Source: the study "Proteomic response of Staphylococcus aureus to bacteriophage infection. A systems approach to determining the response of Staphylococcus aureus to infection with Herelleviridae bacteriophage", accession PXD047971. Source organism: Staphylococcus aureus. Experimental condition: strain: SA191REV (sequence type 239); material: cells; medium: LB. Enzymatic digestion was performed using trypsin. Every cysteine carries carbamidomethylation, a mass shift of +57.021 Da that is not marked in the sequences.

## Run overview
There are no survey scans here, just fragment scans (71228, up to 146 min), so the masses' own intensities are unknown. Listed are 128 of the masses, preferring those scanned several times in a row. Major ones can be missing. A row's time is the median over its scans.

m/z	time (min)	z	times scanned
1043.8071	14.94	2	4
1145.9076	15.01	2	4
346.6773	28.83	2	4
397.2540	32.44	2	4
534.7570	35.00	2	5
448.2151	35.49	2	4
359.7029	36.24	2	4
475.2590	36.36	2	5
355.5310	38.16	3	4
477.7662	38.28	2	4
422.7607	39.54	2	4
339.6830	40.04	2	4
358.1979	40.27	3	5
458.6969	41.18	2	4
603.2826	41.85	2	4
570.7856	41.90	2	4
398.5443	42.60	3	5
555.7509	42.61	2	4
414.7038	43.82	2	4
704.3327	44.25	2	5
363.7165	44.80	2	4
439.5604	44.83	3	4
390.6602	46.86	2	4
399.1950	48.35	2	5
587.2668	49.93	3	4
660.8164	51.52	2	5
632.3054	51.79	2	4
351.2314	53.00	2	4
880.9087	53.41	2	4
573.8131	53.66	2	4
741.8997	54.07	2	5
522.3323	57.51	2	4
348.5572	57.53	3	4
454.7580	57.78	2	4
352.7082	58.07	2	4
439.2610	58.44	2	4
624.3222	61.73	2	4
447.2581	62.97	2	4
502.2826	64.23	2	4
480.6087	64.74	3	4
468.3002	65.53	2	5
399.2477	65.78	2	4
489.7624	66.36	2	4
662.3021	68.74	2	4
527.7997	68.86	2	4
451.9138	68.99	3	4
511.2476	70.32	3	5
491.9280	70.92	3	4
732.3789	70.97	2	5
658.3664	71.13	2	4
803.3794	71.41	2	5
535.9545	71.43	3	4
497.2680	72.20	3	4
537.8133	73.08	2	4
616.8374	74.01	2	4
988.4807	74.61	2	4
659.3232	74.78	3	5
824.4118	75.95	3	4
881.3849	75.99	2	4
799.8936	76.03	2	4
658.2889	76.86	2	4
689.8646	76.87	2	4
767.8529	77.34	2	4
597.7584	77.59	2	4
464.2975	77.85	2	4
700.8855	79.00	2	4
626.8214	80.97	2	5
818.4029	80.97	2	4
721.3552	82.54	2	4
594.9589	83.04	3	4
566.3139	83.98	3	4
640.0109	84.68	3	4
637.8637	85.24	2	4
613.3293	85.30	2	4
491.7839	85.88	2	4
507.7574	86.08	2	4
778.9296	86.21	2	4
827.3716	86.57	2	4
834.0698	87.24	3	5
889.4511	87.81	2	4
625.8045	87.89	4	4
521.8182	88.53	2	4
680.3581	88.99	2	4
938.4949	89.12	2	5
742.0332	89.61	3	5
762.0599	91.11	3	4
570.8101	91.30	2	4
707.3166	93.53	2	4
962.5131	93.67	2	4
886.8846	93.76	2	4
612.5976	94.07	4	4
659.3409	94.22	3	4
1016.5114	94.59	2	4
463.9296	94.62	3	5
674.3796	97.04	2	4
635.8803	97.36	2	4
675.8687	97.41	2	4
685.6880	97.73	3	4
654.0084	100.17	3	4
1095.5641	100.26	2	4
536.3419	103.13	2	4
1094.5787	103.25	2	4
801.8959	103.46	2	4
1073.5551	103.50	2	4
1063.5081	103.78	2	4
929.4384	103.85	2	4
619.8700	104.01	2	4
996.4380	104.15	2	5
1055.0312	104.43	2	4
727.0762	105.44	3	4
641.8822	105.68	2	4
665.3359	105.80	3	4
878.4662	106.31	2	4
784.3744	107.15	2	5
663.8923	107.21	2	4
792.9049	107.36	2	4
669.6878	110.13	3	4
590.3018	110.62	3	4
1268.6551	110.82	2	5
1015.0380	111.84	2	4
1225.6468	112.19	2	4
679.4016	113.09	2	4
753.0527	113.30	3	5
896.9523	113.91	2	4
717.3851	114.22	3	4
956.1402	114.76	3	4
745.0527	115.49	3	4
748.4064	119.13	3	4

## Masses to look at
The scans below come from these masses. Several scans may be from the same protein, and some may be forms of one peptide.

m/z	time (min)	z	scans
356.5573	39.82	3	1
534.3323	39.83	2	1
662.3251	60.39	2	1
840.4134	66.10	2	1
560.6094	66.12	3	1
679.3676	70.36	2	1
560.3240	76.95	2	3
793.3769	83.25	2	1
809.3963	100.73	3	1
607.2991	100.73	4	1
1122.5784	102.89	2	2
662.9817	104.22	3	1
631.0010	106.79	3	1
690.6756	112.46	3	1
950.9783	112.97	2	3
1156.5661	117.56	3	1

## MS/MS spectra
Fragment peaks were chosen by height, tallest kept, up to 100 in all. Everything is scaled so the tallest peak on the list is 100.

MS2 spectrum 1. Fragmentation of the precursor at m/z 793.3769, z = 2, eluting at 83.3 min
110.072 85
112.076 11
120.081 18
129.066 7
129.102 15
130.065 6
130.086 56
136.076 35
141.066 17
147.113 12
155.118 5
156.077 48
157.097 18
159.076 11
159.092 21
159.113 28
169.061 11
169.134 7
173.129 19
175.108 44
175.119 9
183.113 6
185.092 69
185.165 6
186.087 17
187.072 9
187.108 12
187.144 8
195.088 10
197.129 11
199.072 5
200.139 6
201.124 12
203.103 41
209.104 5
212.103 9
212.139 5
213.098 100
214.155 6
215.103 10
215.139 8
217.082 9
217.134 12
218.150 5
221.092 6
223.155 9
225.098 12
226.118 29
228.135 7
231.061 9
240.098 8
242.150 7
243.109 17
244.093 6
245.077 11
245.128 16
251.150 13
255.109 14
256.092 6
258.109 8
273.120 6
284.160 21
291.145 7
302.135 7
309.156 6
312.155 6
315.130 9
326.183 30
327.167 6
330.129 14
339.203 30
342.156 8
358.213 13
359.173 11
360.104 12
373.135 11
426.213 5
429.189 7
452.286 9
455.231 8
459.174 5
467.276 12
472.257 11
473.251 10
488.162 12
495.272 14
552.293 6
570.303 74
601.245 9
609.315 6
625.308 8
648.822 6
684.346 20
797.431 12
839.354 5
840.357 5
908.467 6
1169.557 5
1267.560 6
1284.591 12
Ranked matches:
* TTVDDEQLNPFLHG (99%)
Protein: Hydroxyacylglutathione hydrolase (CV021_16620, A0A7Z1MZI7)
Fragment assignments:
  213.098 y2
  110.072 imm H
  570.303 y5
  185.092 b2-H2O
  175.108 a2
  203.103 b2
  326.183 y3
  284.160 b3-H2O
  684.346 y6
  120.081 imm F
  495.272 internal PFLH
  330.129 internal VDD
  358.213 internal PFL
  797.431 y7
  1284.591 y11
  488.162 internal DDEQ
  360.104 internal DDE
  472.257 internal LNPF
  373.135 internal DEQ
  359.173 internal NPF
  473.251 y4
  195.088 y2-H2O
  908.467 y8-NH3
  1267.560 y11-NH3
  459.174 internal VDDE
  1169.557 y10

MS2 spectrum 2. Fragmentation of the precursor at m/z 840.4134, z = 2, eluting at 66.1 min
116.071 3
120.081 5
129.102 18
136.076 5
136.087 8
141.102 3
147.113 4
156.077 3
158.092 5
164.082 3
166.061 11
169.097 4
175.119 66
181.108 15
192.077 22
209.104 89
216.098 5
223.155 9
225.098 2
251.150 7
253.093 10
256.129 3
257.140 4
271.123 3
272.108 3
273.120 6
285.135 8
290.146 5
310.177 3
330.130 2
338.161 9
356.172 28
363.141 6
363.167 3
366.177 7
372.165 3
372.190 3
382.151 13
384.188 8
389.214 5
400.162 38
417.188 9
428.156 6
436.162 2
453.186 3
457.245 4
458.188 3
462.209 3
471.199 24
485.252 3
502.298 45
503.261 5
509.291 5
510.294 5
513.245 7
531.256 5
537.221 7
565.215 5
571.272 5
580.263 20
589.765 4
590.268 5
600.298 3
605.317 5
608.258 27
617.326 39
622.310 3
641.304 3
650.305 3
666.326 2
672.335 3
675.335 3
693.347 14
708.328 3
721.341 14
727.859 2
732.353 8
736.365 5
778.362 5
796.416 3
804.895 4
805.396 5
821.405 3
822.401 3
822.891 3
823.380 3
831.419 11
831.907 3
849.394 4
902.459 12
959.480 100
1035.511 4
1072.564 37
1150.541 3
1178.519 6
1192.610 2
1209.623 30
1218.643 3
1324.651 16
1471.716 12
Ranked matches:
* AHFDHIGAVDDIVDR (99%)
Protein: Hydroxyacylglutathione hydrolase (CV021_16620, A0A7Z1MZI7)
Fragment assignments:
  959.480 y9
  209.104 b2
  175.119 y1
  502.298 y4
  617.326 y5
  400.162 internal HFD
  1072.564 y10
  1209.623 y11
  356.172 b3
  608.258 b5
  471.199 b4
  580.263 a5
  1324.651 y12
  181.108 a2
  693.347 a6
  721.341 b6
  902.459 y8
  1471.716 y13
  831.419 y7
  253.093 internal DH
  338.161 b3-H2O
  223.155 internal HI-CO
  732.353 y6
  285.135 internal HF
  366.177 internal DHI
  513.245 internal FDHI
  537.221 internal HFDH
  251.150 internal HI
  1178.519 b11
  273.120 y2-NH3
  158.092 y1-NH3
  605.317 y11++
  736.365 y13++
  805.396 y14++ isotope
  290.146 y2
  778.362 b7
  389.214 y3
  590.268 b11++ isotope
  120.081 imm F
  804.895 y14++
  257.140 internal HF-CO
  589.765 b11++
  849.394 b8
  372.190 y3-NH3
  600.298 y5-NH3
  822.401 a8 isotope
  453.186 b4-H2O
  821.405 a8
  330.130 internal VDD
  225.098 internal DH-CO

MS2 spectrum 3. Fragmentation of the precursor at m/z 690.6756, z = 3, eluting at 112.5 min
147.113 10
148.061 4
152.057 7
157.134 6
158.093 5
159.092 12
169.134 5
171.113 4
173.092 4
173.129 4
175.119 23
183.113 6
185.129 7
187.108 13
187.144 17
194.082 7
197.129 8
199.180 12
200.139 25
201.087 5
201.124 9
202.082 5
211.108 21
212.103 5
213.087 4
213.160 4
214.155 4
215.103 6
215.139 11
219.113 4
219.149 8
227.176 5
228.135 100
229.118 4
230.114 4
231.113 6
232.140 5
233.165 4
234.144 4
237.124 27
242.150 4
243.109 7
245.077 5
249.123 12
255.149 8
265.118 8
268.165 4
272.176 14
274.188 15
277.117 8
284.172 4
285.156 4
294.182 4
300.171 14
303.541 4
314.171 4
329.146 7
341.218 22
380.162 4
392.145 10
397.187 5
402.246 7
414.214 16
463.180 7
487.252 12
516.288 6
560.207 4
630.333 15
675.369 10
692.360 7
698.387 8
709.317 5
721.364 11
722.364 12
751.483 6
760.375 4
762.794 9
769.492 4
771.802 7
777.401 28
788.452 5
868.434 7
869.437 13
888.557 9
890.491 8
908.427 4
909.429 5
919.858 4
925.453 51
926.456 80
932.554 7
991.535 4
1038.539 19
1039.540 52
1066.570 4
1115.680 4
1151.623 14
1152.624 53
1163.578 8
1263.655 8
Ranked matches:
* VFDEFAVVGDTLFNNGIGR (90%)
Protein: Hydroxyacylglutathione hydrolase (CV021_16620, A0A7Z1MZI7)
Fragment assignments:
  777.401 y7
  175.119 y1
  630.333 y6
  219.149 a2
  890.491 y8
  1163.578 y11
  402.246 y4
  516.288 y5
  709.317 b6
  232.140 y2
  158.093 y1-NH3
  991.535 y9
  760.375 y7-NH3

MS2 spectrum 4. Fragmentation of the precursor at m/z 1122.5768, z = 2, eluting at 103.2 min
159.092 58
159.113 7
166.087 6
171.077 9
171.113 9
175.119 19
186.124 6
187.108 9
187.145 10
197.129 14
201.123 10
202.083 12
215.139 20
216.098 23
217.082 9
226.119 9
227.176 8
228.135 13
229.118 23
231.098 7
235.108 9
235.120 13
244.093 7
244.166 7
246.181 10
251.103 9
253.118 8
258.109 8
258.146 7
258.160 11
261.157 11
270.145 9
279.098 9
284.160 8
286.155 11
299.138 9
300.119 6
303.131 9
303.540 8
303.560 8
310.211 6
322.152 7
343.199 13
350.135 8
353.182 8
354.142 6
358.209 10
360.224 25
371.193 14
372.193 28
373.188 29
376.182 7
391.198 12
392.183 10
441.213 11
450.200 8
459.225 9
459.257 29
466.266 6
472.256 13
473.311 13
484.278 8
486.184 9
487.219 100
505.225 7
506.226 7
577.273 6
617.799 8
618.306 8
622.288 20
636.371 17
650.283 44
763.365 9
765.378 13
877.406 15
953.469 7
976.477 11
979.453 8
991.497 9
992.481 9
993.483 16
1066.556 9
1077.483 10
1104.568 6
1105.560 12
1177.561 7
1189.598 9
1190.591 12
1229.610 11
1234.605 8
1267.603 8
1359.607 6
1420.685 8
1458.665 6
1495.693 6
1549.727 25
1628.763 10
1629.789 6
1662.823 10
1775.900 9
Ranked matches:
* ISSLTLGLVDTNTYFIENDK with an M+1 precursor (90%)
Protein: Hydroxyacylglutathione hydrolase (CV021_16620, A0A7Z1MZI7)
Fragment assignments:
  487.219 y4-H2O
  765.378 y6
  201.123 b2
  270.145 b3-H2O
  618.306 y5
  484.278 b5-H2O
  376.182 y3
  506.226 y4 isotope
  505.225 y4
  1359.607 y11
  1458.665 y12

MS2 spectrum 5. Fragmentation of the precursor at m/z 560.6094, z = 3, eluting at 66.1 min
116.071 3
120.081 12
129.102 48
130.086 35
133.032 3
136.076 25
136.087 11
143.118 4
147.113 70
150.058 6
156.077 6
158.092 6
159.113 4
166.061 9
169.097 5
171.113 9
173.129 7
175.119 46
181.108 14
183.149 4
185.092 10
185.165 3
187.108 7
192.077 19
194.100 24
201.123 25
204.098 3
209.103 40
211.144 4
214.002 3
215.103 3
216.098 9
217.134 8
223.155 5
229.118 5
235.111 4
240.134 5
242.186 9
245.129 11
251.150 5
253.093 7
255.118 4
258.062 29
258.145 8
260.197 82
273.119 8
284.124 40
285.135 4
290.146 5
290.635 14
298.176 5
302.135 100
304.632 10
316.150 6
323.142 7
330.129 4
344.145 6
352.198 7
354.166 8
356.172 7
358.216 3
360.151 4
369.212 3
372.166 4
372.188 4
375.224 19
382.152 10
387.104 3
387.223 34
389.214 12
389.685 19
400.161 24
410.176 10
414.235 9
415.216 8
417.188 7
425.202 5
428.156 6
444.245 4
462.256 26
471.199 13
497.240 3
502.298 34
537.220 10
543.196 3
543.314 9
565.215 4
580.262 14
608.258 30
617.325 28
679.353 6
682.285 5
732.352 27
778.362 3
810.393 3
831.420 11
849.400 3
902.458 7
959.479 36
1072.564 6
Same neutral mass as scan 2, at another charge and at about the same time. The peaks in common include that scan's y3, y4, y5, y6, y7, y8, y9 and y10.
Ranked matches:
* AHFDHIGAVDDIVDR (99%)
Protein: Hydroxyacylglutathione hydrolase (CV021_16620, A0A7Z1MZI7)
Fragment assignments:
  175.119 y1
  209.103 b2
  959.479 y9
  502.298 y4
  608.258 b5
  617.325 y5
  732.352 y6
  400.161 internal HFD
  389.685 b7++
  580.262 a5
  181.108 a2
  471.199 b4
  389.214 y3
  120.081 imm F
  831.420 y7
  304.632 b5++
  537.220 internal HFDH
  273.119 y2-NH3
  902.458 y8
  356.172 b3
  158.092 y1-NH3
  1072.564 y10
  344.145 internal DDI
  425.202 b8++
  290.146 y2
  372.188 y3-NH3
  330.129 internal VDD
  778.362 b7
  849.400 b8

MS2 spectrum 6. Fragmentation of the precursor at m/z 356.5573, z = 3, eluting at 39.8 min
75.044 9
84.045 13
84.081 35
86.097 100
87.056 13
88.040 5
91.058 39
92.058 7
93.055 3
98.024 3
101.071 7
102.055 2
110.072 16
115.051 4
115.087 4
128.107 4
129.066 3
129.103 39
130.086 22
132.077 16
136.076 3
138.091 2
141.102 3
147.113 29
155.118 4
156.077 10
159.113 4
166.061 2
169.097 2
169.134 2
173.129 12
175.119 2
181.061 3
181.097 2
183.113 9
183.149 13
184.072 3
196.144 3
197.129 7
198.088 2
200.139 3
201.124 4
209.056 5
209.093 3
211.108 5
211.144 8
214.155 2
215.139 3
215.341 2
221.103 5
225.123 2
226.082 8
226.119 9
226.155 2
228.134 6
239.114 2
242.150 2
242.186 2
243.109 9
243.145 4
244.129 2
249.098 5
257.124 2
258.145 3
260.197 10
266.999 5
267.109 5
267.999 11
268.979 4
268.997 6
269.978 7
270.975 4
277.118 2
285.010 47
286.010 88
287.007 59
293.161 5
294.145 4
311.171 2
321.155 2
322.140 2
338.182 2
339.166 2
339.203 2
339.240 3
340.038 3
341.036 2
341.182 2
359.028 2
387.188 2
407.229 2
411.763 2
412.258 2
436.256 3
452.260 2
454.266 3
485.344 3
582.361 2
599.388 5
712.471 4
Ranked matches:
* LNQINKPLK (99%)
Protein: Hydroxyacylglutathione hydrolase (CV021_16620, A0A7Z1MZI7)
Fragment assignments:
  86.097 imm L/I
  129.103 y1-H2O
  84.081 imm K-NH3
  147.113 y1
  130.086 y1-NH3
  84.045 imm Q-NH3
  87.056 imm N
  260.197 y2
  101.071 imm Q
  228.134 b2
  599.388 y5
  211.108 b2-NH3
  712.471 y6
  339.240 y3-H2O
  200.139 a2
  485.344 y4
  412.258 y7-NH3++
  339.166 b3-NH3
  242.186 y2-H2O
  582.361 y5-NH3
  338.182 b3-H2O

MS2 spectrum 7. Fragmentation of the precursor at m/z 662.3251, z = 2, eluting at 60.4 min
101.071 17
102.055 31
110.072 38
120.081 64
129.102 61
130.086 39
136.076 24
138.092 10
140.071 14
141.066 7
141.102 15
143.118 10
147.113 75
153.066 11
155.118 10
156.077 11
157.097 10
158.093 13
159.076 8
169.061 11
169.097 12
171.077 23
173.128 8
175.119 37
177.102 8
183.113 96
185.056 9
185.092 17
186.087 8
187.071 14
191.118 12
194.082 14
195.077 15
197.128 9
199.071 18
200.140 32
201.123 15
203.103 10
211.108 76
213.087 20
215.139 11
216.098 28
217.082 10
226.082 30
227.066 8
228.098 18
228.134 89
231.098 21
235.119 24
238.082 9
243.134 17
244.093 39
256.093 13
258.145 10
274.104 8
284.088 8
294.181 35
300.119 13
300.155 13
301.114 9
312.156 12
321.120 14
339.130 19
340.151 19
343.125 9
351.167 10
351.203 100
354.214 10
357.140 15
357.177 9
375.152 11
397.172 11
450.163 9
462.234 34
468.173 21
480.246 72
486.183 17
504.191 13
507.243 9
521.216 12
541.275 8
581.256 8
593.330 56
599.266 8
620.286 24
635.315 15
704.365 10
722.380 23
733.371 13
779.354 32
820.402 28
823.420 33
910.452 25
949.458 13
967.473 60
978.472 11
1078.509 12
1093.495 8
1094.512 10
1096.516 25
Ranked matches:
* LNEGSTEIEGFK (99%)
Protein: Hydroxyacylglutathione hydrolase (CV021_16620, A0A7Z1MZI7)
Fragment assignments:
  351.203 y3
  228.134 b2
  211.108 b2-NH3
  147.113 y1
  480.246 y4
  120.081 imm F
  129.102 y1-H2O
  967.473 y9
  593.330 y5
  130.086 y1-NH3
  244.093 internal NE
  294.181 y2
  462.234 y4-H2O
  823.420 y7
  200.140 a2
  102.055 imm E
  226.082 internal NE-H2O
  216.098 internal NE-CO
  1096.516 y10
  910.452 y8
  231.098 internal TE
  213.087 internal TE-H2O
  340.151 b3-NH3
  243.134 internal EI
  187.071 internal EG
  256.093 internal EGS-H2O
  949.458 y9-H2O
  300.155 internal IEG
  1078.509 y10-H2O
  215.139 internal EI-CO
  375.152 internal EGST
  169.061 internal EG-H2O
  397.172 b4-NH3
  203.103 internal TE-CO
  704.365 y6-H2O
  357.177 b3
  301.114 internal NEG
  159.076 internal EG-CO
  274.104 internal EGS

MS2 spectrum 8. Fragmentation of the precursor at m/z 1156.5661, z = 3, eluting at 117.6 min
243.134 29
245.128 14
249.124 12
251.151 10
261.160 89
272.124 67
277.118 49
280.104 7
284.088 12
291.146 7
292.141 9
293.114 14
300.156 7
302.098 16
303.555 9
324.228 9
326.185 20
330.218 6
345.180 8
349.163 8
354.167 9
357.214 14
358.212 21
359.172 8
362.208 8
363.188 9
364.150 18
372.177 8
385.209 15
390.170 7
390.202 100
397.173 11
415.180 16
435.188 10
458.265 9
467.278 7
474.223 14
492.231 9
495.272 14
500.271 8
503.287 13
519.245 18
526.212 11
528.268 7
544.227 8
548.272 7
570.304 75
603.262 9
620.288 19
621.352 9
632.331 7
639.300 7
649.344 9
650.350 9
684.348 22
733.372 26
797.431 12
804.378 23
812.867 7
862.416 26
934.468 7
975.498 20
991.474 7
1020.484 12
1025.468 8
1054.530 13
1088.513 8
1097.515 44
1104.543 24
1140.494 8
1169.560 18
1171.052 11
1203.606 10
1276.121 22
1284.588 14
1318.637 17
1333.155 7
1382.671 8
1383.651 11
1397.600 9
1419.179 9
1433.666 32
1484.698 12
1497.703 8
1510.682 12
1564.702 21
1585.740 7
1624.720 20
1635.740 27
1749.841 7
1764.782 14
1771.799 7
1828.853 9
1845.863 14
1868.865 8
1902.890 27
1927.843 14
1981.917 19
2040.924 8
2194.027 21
Against scan 1, this peptide measures about 1881.94 Da heavier. Recurring here: that scan's y3, y5, y6, y7, y10 and y11.
Ranked matches:
* IFELEGDLPLFPGHGPYTTVDDEQLNPFLHG (99%)
Protein: Hydroxyacylglutathione hydrolase (CV021_16620, A0A7Z1MZI7)
Fragment assignments:
  390.202 b3
  261.160 b2
  570.304 y5
  1097.515 y20++
  1902.890 y17
  804.378 b7
  684.348 y6
  1276.121 y23++
  2194.027 y20
  358.212 internal PLF
  326.185 y3
  1169.560 y10
  519.245 internal FELE
  302.098 internal EGD
  415.180 internal LEGD
  1284.588 y11
  1845.863 y16
  495.272 internal PFLH
  1054.530 y9
  503.287 b4
  797.431 y7
  1020.484 y18++
  284.088 internal EGD-H2O
  1484.698 y13
  1171.052 y21++
  1383.651 y12
  324.228 internal LPL
  1828.853 y16-NH3
  292.141 internal PGH
  649.344 internal PLFPGH
  354.167 internal ELE-H2O
  349.163 internal PGHG
  359.172 internal NPF
  362.208 a3
  372.177 internal ELE
  1088.513 y20-H2O++
  1585.740 y14
  632.331 b5
  300.156 internal LEG

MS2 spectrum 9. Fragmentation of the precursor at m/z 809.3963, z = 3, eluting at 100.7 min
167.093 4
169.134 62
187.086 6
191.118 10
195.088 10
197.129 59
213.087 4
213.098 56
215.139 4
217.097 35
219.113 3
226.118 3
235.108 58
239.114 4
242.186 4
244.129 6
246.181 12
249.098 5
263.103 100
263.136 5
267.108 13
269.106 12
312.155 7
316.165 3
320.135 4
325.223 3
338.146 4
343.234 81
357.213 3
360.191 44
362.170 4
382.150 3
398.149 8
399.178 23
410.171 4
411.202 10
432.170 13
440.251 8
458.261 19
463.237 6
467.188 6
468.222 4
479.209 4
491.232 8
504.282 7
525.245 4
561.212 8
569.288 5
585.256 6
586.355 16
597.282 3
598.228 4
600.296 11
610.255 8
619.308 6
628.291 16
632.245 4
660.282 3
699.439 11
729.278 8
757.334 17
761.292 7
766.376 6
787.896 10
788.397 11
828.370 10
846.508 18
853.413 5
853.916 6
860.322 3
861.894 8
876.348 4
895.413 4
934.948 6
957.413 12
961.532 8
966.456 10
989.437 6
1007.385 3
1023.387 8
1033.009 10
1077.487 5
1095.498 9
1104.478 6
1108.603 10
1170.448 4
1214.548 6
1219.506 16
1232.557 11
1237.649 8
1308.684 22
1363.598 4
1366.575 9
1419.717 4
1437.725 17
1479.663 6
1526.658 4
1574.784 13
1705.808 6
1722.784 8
Ranked matches:
* FDVPVYMHEAEFDFLKDPVK (99%)
Protein: Hydroxyacylglutathione hydrolase (CV021_16620, A0A7Z1MZI7)
Fragment assignments:
  263.103 b2
  343.234 y3
  235.108 a2
  360.191 internal PVY
  1308.684 y11
  458.261 y4
  846.508 y7
  1437.725 y12
  757.334 internal PVYMHE
  586.355 y5
  628.291 internal PVYMH
  432.170 internal YMH
  1574.784 y13
  246.181 y2
  699.439 y6
  788.397 y13++ isotope
  1108.603 y9
  787.896 y13++
  1033.009 y17++
  491.232 internal PVYM
  961.532 y8
  398.149 internal MHE
  440.251 y4-H2O
  561.212 internal YMHE
  1237.649 y10
  504.282 internal DFLK
  312.155 internal DVP
  934.948 y15++
  467.188 internal HEAE
  853.916 y14++ isotope
  853.413 y14++
  410.171 internal FDF
  362.170 b3
  320.135 internal HEA-H2O
  1419.717 y12-H2O
  338.146 internal HEA
  325.223 y3-H2O
  357.213 internal LKD

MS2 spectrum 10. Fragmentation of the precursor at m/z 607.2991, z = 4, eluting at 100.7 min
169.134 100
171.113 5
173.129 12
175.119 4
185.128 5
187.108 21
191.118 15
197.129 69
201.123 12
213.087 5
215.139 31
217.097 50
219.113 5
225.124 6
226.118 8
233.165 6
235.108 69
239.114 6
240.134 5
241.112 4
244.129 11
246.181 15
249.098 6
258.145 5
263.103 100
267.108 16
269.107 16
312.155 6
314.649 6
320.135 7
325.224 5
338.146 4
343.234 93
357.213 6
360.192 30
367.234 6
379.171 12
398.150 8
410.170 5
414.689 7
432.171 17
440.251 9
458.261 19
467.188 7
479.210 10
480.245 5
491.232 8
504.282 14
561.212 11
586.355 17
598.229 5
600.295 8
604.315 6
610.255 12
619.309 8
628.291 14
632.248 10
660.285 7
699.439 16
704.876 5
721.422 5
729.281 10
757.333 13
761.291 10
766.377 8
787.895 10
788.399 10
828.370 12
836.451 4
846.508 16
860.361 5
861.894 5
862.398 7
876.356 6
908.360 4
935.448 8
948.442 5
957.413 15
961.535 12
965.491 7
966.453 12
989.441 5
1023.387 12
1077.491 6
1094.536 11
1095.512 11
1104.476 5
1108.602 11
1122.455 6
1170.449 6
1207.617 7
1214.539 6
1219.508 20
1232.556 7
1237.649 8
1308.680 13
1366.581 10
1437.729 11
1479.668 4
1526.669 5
Same neutral mass as scan 9, at another charge and at about the same time. The peaks in common include scan 9's y6, y7, y8, y9, y10, y11, y12 and y13++.
Ranked matches:
* FDVPVYMHEAEFDFLKDPVK (99%)
Protein: Hydroxyacylglutathione hydrolase (CV021_16620, A0A7Z1MZI7)
Fragment assignments:
  263.103 b2
  343.234 y3
  235.108 a2
  360.192 internal PVY
  458.261 y4
  432.171 internal YMH
  586.355 y5
  699.439 y6
  846.508 y7
  246.181 y2
  628.291 internal PVYMH
  504.282 internal DFLK
  1308.680 y11
  757.333 internal PVYMHE
  961.535 y8
  561.212 internal YMHE
  1437.729 y12
  1108.602 y9
  788.399 y13++ isotope
  787.895 y13++
  440.251 y4-H2O
  398.150 internal MHE
  1237.649 y10
  491.232 internal PVYM
  467.188 internal HEAE
  320.135 internal HEA-H2O
  357.213 internal LKD
  312.155 internal DVP
  325.224 y3-H2O
  410.170 internal FDF
  338.146 internal HEA
Further peaks fit a co-eluting peptide: EIGISLLEEDKIDFAK [z=3] - y4 480.245, y6 721.422, y7 836.451, y8 965.491, y9 1094.536, y10 1207.617

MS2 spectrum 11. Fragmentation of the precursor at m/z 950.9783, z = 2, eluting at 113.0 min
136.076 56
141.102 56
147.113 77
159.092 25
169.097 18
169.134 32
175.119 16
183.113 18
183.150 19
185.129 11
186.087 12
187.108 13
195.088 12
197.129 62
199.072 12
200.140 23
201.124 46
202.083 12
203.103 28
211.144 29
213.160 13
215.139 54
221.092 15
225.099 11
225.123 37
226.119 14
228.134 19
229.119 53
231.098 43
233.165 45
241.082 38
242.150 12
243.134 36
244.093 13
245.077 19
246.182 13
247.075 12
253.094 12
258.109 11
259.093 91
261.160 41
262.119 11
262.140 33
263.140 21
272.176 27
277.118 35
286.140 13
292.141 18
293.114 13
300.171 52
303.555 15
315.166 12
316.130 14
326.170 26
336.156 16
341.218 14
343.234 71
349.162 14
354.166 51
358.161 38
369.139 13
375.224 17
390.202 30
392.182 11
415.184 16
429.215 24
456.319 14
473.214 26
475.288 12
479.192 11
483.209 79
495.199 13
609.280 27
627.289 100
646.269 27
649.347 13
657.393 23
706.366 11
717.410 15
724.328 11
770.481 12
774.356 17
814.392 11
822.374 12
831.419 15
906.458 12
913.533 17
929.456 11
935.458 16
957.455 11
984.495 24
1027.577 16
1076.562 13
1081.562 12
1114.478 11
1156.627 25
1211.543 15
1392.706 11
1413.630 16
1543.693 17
Compared with scan 8, the neutral mass is about 1566.73 Da lighter. Recurring here: that scan's b2 and b3. Moved by the same mass: that scan's y17 to 336.156 (y3 here), y20 to 627.289 (y6 here).
Ranked matches:
* IFELEGDLPLFPGHGPY (80%)
Protein: Hydroxyacylglutathione hydrolase (CV021_16620, A0A7Z1MZI7), if the peptide is right
Fragment assignments:
  627.289 y6
  136.076 imm Y
  233.165 a2
  261.160 b2
  390.202 b3
  473.214 y4
  984.495 y9
  774.356 y7
  336.156 y3

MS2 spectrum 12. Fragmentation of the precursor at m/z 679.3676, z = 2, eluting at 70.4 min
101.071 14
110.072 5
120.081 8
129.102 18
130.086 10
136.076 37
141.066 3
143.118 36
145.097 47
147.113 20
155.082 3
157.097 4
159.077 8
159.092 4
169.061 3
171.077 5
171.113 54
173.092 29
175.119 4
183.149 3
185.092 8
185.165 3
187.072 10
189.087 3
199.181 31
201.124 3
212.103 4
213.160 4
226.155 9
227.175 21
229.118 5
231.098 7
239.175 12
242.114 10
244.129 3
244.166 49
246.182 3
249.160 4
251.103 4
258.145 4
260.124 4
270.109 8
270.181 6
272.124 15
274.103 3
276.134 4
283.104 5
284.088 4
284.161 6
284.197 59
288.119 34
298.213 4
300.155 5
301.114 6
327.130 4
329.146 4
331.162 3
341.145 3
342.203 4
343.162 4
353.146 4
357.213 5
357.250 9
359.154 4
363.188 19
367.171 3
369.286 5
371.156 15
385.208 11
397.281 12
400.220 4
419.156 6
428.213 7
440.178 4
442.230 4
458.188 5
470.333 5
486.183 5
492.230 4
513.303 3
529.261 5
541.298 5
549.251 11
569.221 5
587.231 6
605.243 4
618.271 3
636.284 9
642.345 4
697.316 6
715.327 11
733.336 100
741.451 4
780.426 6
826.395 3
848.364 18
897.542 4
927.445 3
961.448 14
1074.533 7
Ranked matches:
* AVILIDPSGESEK (90%)
Protein: Hydroxyacylglutathione hydrolase (CV021_16620, A0A7Z1MZI7)
Fragment assignments:
  733.336 y7
  284.197 b3
  171.113 b2
  143.118 a2
  147.113 y1
  363.188 y3
  129.102 y1-H2O
  848.364 y8
  371.156 internal PSGE
  961.448 y9
  397.281 b4
  715.327 y7-H2O
  549.251 y5
  130.086 y1-NH3
  242.114 internal PSG
  636.284 y6
  1074.533 y10
  587.231 internal PSGESE
  458.188 internal PSGES
  529.261 y10-NH3++
  369.286 a4
  258.145 y2-H2O
  342.203 internal LID
  492.230 y4
  618.271 y6-H2O
  274.103 internal SGE
  367.171 y7++

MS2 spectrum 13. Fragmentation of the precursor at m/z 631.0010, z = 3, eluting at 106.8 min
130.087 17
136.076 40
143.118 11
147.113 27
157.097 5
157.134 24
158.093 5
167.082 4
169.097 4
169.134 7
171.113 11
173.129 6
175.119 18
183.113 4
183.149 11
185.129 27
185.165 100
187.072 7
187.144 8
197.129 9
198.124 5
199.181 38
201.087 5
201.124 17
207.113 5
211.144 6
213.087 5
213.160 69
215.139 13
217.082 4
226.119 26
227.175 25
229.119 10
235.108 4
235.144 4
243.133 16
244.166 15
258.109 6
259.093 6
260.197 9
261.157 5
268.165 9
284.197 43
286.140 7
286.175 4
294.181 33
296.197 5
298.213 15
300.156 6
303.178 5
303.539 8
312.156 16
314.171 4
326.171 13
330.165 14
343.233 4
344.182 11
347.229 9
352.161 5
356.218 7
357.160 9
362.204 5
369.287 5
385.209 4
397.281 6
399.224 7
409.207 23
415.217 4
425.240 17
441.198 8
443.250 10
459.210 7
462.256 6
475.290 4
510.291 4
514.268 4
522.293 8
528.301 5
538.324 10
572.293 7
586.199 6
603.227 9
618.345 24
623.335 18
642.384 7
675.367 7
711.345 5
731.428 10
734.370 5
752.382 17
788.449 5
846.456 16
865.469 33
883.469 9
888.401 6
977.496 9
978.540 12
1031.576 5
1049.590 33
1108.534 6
Ranked matches: not identified
A peptide near this m/z would explain some peaks: LIESIPQMMDIGVDSLK [z=3] - y1 147.113, b2 227.175, y2 260.197, y3 347.229, b3 356.218, b4 443.250, y4 462.256, y6 618.345, y7 731.428, y8 846.456, y9 977.496, y10 1108.534

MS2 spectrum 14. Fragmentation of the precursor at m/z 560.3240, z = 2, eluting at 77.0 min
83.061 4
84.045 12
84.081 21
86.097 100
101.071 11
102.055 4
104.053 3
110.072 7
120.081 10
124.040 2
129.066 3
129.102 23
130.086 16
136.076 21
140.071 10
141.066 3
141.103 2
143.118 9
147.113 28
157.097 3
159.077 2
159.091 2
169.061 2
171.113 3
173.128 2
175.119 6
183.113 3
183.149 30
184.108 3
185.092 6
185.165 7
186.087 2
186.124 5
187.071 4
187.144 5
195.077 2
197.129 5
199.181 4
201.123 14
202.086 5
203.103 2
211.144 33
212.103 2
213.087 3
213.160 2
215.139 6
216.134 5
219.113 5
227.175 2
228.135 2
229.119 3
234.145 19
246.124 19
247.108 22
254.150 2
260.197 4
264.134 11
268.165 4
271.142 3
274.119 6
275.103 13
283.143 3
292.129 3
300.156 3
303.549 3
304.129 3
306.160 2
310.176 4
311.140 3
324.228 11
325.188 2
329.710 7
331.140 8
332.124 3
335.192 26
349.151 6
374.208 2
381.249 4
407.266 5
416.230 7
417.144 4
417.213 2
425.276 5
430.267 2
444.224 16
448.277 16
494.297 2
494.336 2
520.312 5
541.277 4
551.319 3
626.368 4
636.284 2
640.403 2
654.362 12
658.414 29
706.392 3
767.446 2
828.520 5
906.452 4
Ranked matches:
* QYGLPIITSK (99%)
Protein: Hydroxyacylglutathione hydrolase (CV021_16620, A0A7Z1MZI7)
Fragment assignments:
  86.097 imm L/I
  211.144 internal LP
  183.149 internal LP-CO
  658.414 y6
  147.113 y1
  335.192 y3
  129.102 y1-H2O
  136.076 imm Y
  84.081 imm K-NH3
  234.145 y2
  444.224 b4-H2O
  130.086 y1-NH3
  448.277 y4
  275.103 b2-NH3
  654.362 b6-H2O
  84.045 imm Q-NH3
  324.228 internal LPI
  101.071 a1
  264.134 a2
  143.118 internal GL-CO
  331.140 b3-H2O
  329.710 y6++
  274.119 b2-H2O
  349.151 b3
  215.139 internal IT
  187.144 internal IT-CO
  425.276 internal PIIT
  216.134 y2-H2O
  828.520 y8
  197.129 internal IT-H2O
  268.165 internal GLP
  199.181 internal II-CO
  541.277 b5-H2O
  381.249 internal GLPI
  551.319 p-H2O++
  292.129 b2
  332.124 b3-NH3
  171.113 internal GL
  227.175 internal II
  430.267 y4-H2O
  767.446 b7-H2O
  640.403 y6-H2O

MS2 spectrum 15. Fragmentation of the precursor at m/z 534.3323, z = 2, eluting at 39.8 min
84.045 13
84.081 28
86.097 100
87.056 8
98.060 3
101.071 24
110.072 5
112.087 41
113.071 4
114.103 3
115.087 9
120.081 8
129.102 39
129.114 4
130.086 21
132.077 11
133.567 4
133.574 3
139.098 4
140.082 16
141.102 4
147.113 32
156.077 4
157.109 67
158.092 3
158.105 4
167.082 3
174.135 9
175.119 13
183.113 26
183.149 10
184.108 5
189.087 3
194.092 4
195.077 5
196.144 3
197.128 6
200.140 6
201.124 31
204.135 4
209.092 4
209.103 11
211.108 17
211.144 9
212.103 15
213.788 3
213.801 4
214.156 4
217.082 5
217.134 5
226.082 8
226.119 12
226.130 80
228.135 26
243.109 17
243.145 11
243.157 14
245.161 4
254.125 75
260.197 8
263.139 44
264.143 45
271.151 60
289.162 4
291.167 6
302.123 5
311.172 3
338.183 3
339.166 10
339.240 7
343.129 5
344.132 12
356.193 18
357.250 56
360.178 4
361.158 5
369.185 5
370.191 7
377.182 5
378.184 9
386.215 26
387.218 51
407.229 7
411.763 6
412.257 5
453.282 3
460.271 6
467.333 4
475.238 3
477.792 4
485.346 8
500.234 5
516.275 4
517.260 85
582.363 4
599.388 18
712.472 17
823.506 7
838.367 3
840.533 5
Same neutral mass as scan 6, at another charge and at about the same time. The peaks in common include that scan's b2, y1, y2, y4, y5 and y6.
Ranked matches:
* LNQINKPLK (99%)
Protein: Hydroxyacylglutathione hydrolase (CV021_16620, A0A7Z1MZI7)
Fragment assignments:
  86.097 imm L/I
  357.250 y3
  129.102 y1-H2O
  147.113 y1
  84.081 imm K-NH3
  228.135 b2
  101.071 imm Q
  130.086 y1-NH3
  599.388 y5
  356.193 b3
  712.472 y6
  211.108 b2-NH3
  84.045 imm Q-NH3
  339.166 b3-NH3
  260.197 y2
  87.056 imm N
  485.346 y4
  823.506 y7-NH3
  339.240 y3-H2O
  200.140 a2
  412.257 y7-NH3++
  840.533 y7
  467.333 y4-H2O
  582.363 y5-NH3
  477.792 y8++
  453.282 internal INKP
  338.183 b3-H2O

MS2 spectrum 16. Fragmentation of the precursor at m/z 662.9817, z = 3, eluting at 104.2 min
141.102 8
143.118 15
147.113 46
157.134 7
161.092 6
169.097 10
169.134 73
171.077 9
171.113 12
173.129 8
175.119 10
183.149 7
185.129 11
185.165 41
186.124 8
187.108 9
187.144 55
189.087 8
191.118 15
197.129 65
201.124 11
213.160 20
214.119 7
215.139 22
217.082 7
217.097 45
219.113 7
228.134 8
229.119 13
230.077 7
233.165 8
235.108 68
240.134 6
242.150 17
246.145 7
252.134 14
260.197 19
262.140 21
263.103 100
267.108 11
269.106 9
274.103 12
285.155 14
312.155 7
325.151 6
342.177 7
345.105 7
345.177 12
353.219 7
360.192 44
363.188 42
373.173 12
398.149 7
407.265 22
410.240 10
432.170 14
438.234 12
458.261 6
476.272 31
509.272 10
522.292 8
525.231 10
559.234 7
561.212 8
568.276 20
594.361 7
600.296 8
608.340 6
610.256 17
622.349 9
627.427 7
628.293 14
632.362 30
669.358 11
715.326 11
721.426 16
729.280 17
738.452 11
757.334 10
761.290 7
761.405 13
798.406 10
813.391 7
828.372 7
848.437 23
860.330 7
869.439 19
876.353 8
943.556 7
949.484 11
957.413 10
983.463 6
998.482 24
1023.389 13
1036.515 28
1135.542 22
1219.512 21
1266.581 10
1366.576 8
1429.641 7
Against scan 9, the neutral mass is about 439.24 Da lighter. Recurring here: that scan's b2. Shifted by that mass: that scan's y5 to 147.113 (y1 here), y6 to 260.197 (y2 here), y7 to 407.265 (y3 here), y8 to 522.292 (y4 here), y9 to 669.358 (y5 here).
Ranked matches:
* FDVPVYMHEAEFDFLK (99%)
Protein: Hydroxyacylglutathione hydrolase (CV021_16620, A0A7Z1MZI7)
Fragment assignments:
  263.103 b2
  235.108 a2
  147.113 y1
  360.192 internal PVY
  998.482 y8
  1135.542 y9
  407.265 y3
  568.276 y9++
  869.439 y7
  260.197 y2
  432.170 internal YMH
  628.293 internal PVYMH
  669.358 y5
  715.326 y11++
  1266.581 y10
  757.334 internal PVYMHE
  798.406 y6
  522.292 y4
  561.212 internal YMHE
  312.155 internal DVP
  1429.641 y11
  813.391 y13++
  398.149 internal MHE
Further peaks fit a co-eluting peptide: VLNGLGIALVSTSEGVITDK [z=3] - b2 213.160, y2 262.140, y3 363.188, y4 476.272, y6 632.362, b8 738.452, y7 761.405, y8 848.437, y9 949.484, y10 1036.515

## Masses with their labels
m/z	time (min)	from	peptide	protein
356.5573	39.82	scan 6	LNQINKPLK	Hydroxyacylglutathione hydrolase (A0A7Z1MZI7)
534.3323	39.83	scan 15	LNQINKPLK	Hydroxyacylglutathione hydrolase (A0A7Z1MZI7)
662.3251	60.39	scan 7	LNEGSTEIEGFK	Hydroxyacylglutathione hydrolase (A0A7Z1MZI7)
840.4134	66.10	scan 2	AHFDHIGAVDDIVDR	Hydroxyacylglutathione hydrolase (A0A7Z1MZI7)
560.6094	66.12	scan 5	AHFDHIGAVDDIVDR	Hydroxyacylglutathione hydrolase (A0A7Z1MZI7)
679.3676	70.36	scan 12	AVILIDPSGESEK	Hydroxyacylglutathione hydrolase (A0A7Z1MZI7)
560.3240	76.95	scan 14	QYGLPIITSK	Hydroxyacylglutathione hydrolase (A0A7Z1MZI7)
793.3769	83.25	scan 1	TTVDDEQLNPFLHG	Hydroxyacylglutathione hydrolase (A0A7Z1MZI7)
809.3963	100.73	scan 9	FDVPVYMHEAEFDFLKDPVK	Hydroxyacylglutathione hydrolase (A0A7Z1MZI7)
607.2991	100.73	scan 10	FDVPVYMHEAEFDFLKDPVK	Hydroxyacylglutathione hydrolase (A0A7Z1MZI7)
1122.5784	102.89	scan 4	ISSLTLGLVDTNTYFIENDK with an M+1 precursor	Hydroxyacylglutathione hydrolase (A0A7Z1MZI7)
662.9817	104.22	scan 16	FDVPVYMHEAEFDFLK	Hydroxyacylglutathione hydrolase (A0A7Z1MZI7)
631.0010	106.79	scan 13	no label	-
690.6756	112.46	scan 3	VFDEFAVVGDTLFNNGIGR	Hydroxyacylglutathione hydrolase (A0A7Z1MZI7)
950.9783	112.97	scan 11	IFELEGDLPLFPGHGPY (uncertain)	Hydroxyacylglutathione hydrolase (A0A7Z1MZI7), if the peptide is right
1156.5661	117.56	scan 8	IFELEGDLPLFPGHGPYTTVDDEQLNPFLHG	Hydroxyacylglutathione hydrolase (A0A7Z1MZI7)

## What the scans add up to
- Scans 1, 2, 3, 4, 5, 6, 7, 8, 9, 10, 12, 14, 15 and 16: 11 peptides of Hydroxyacylglutathione hydrolase (CV021_16620, A0A7Z1MZI7). These scans cover residues 3-35, 40-48, 55-89, 97-106, 112-123, 140-158 and 177-207 of its 207 residues. Scan 11 may belong here too.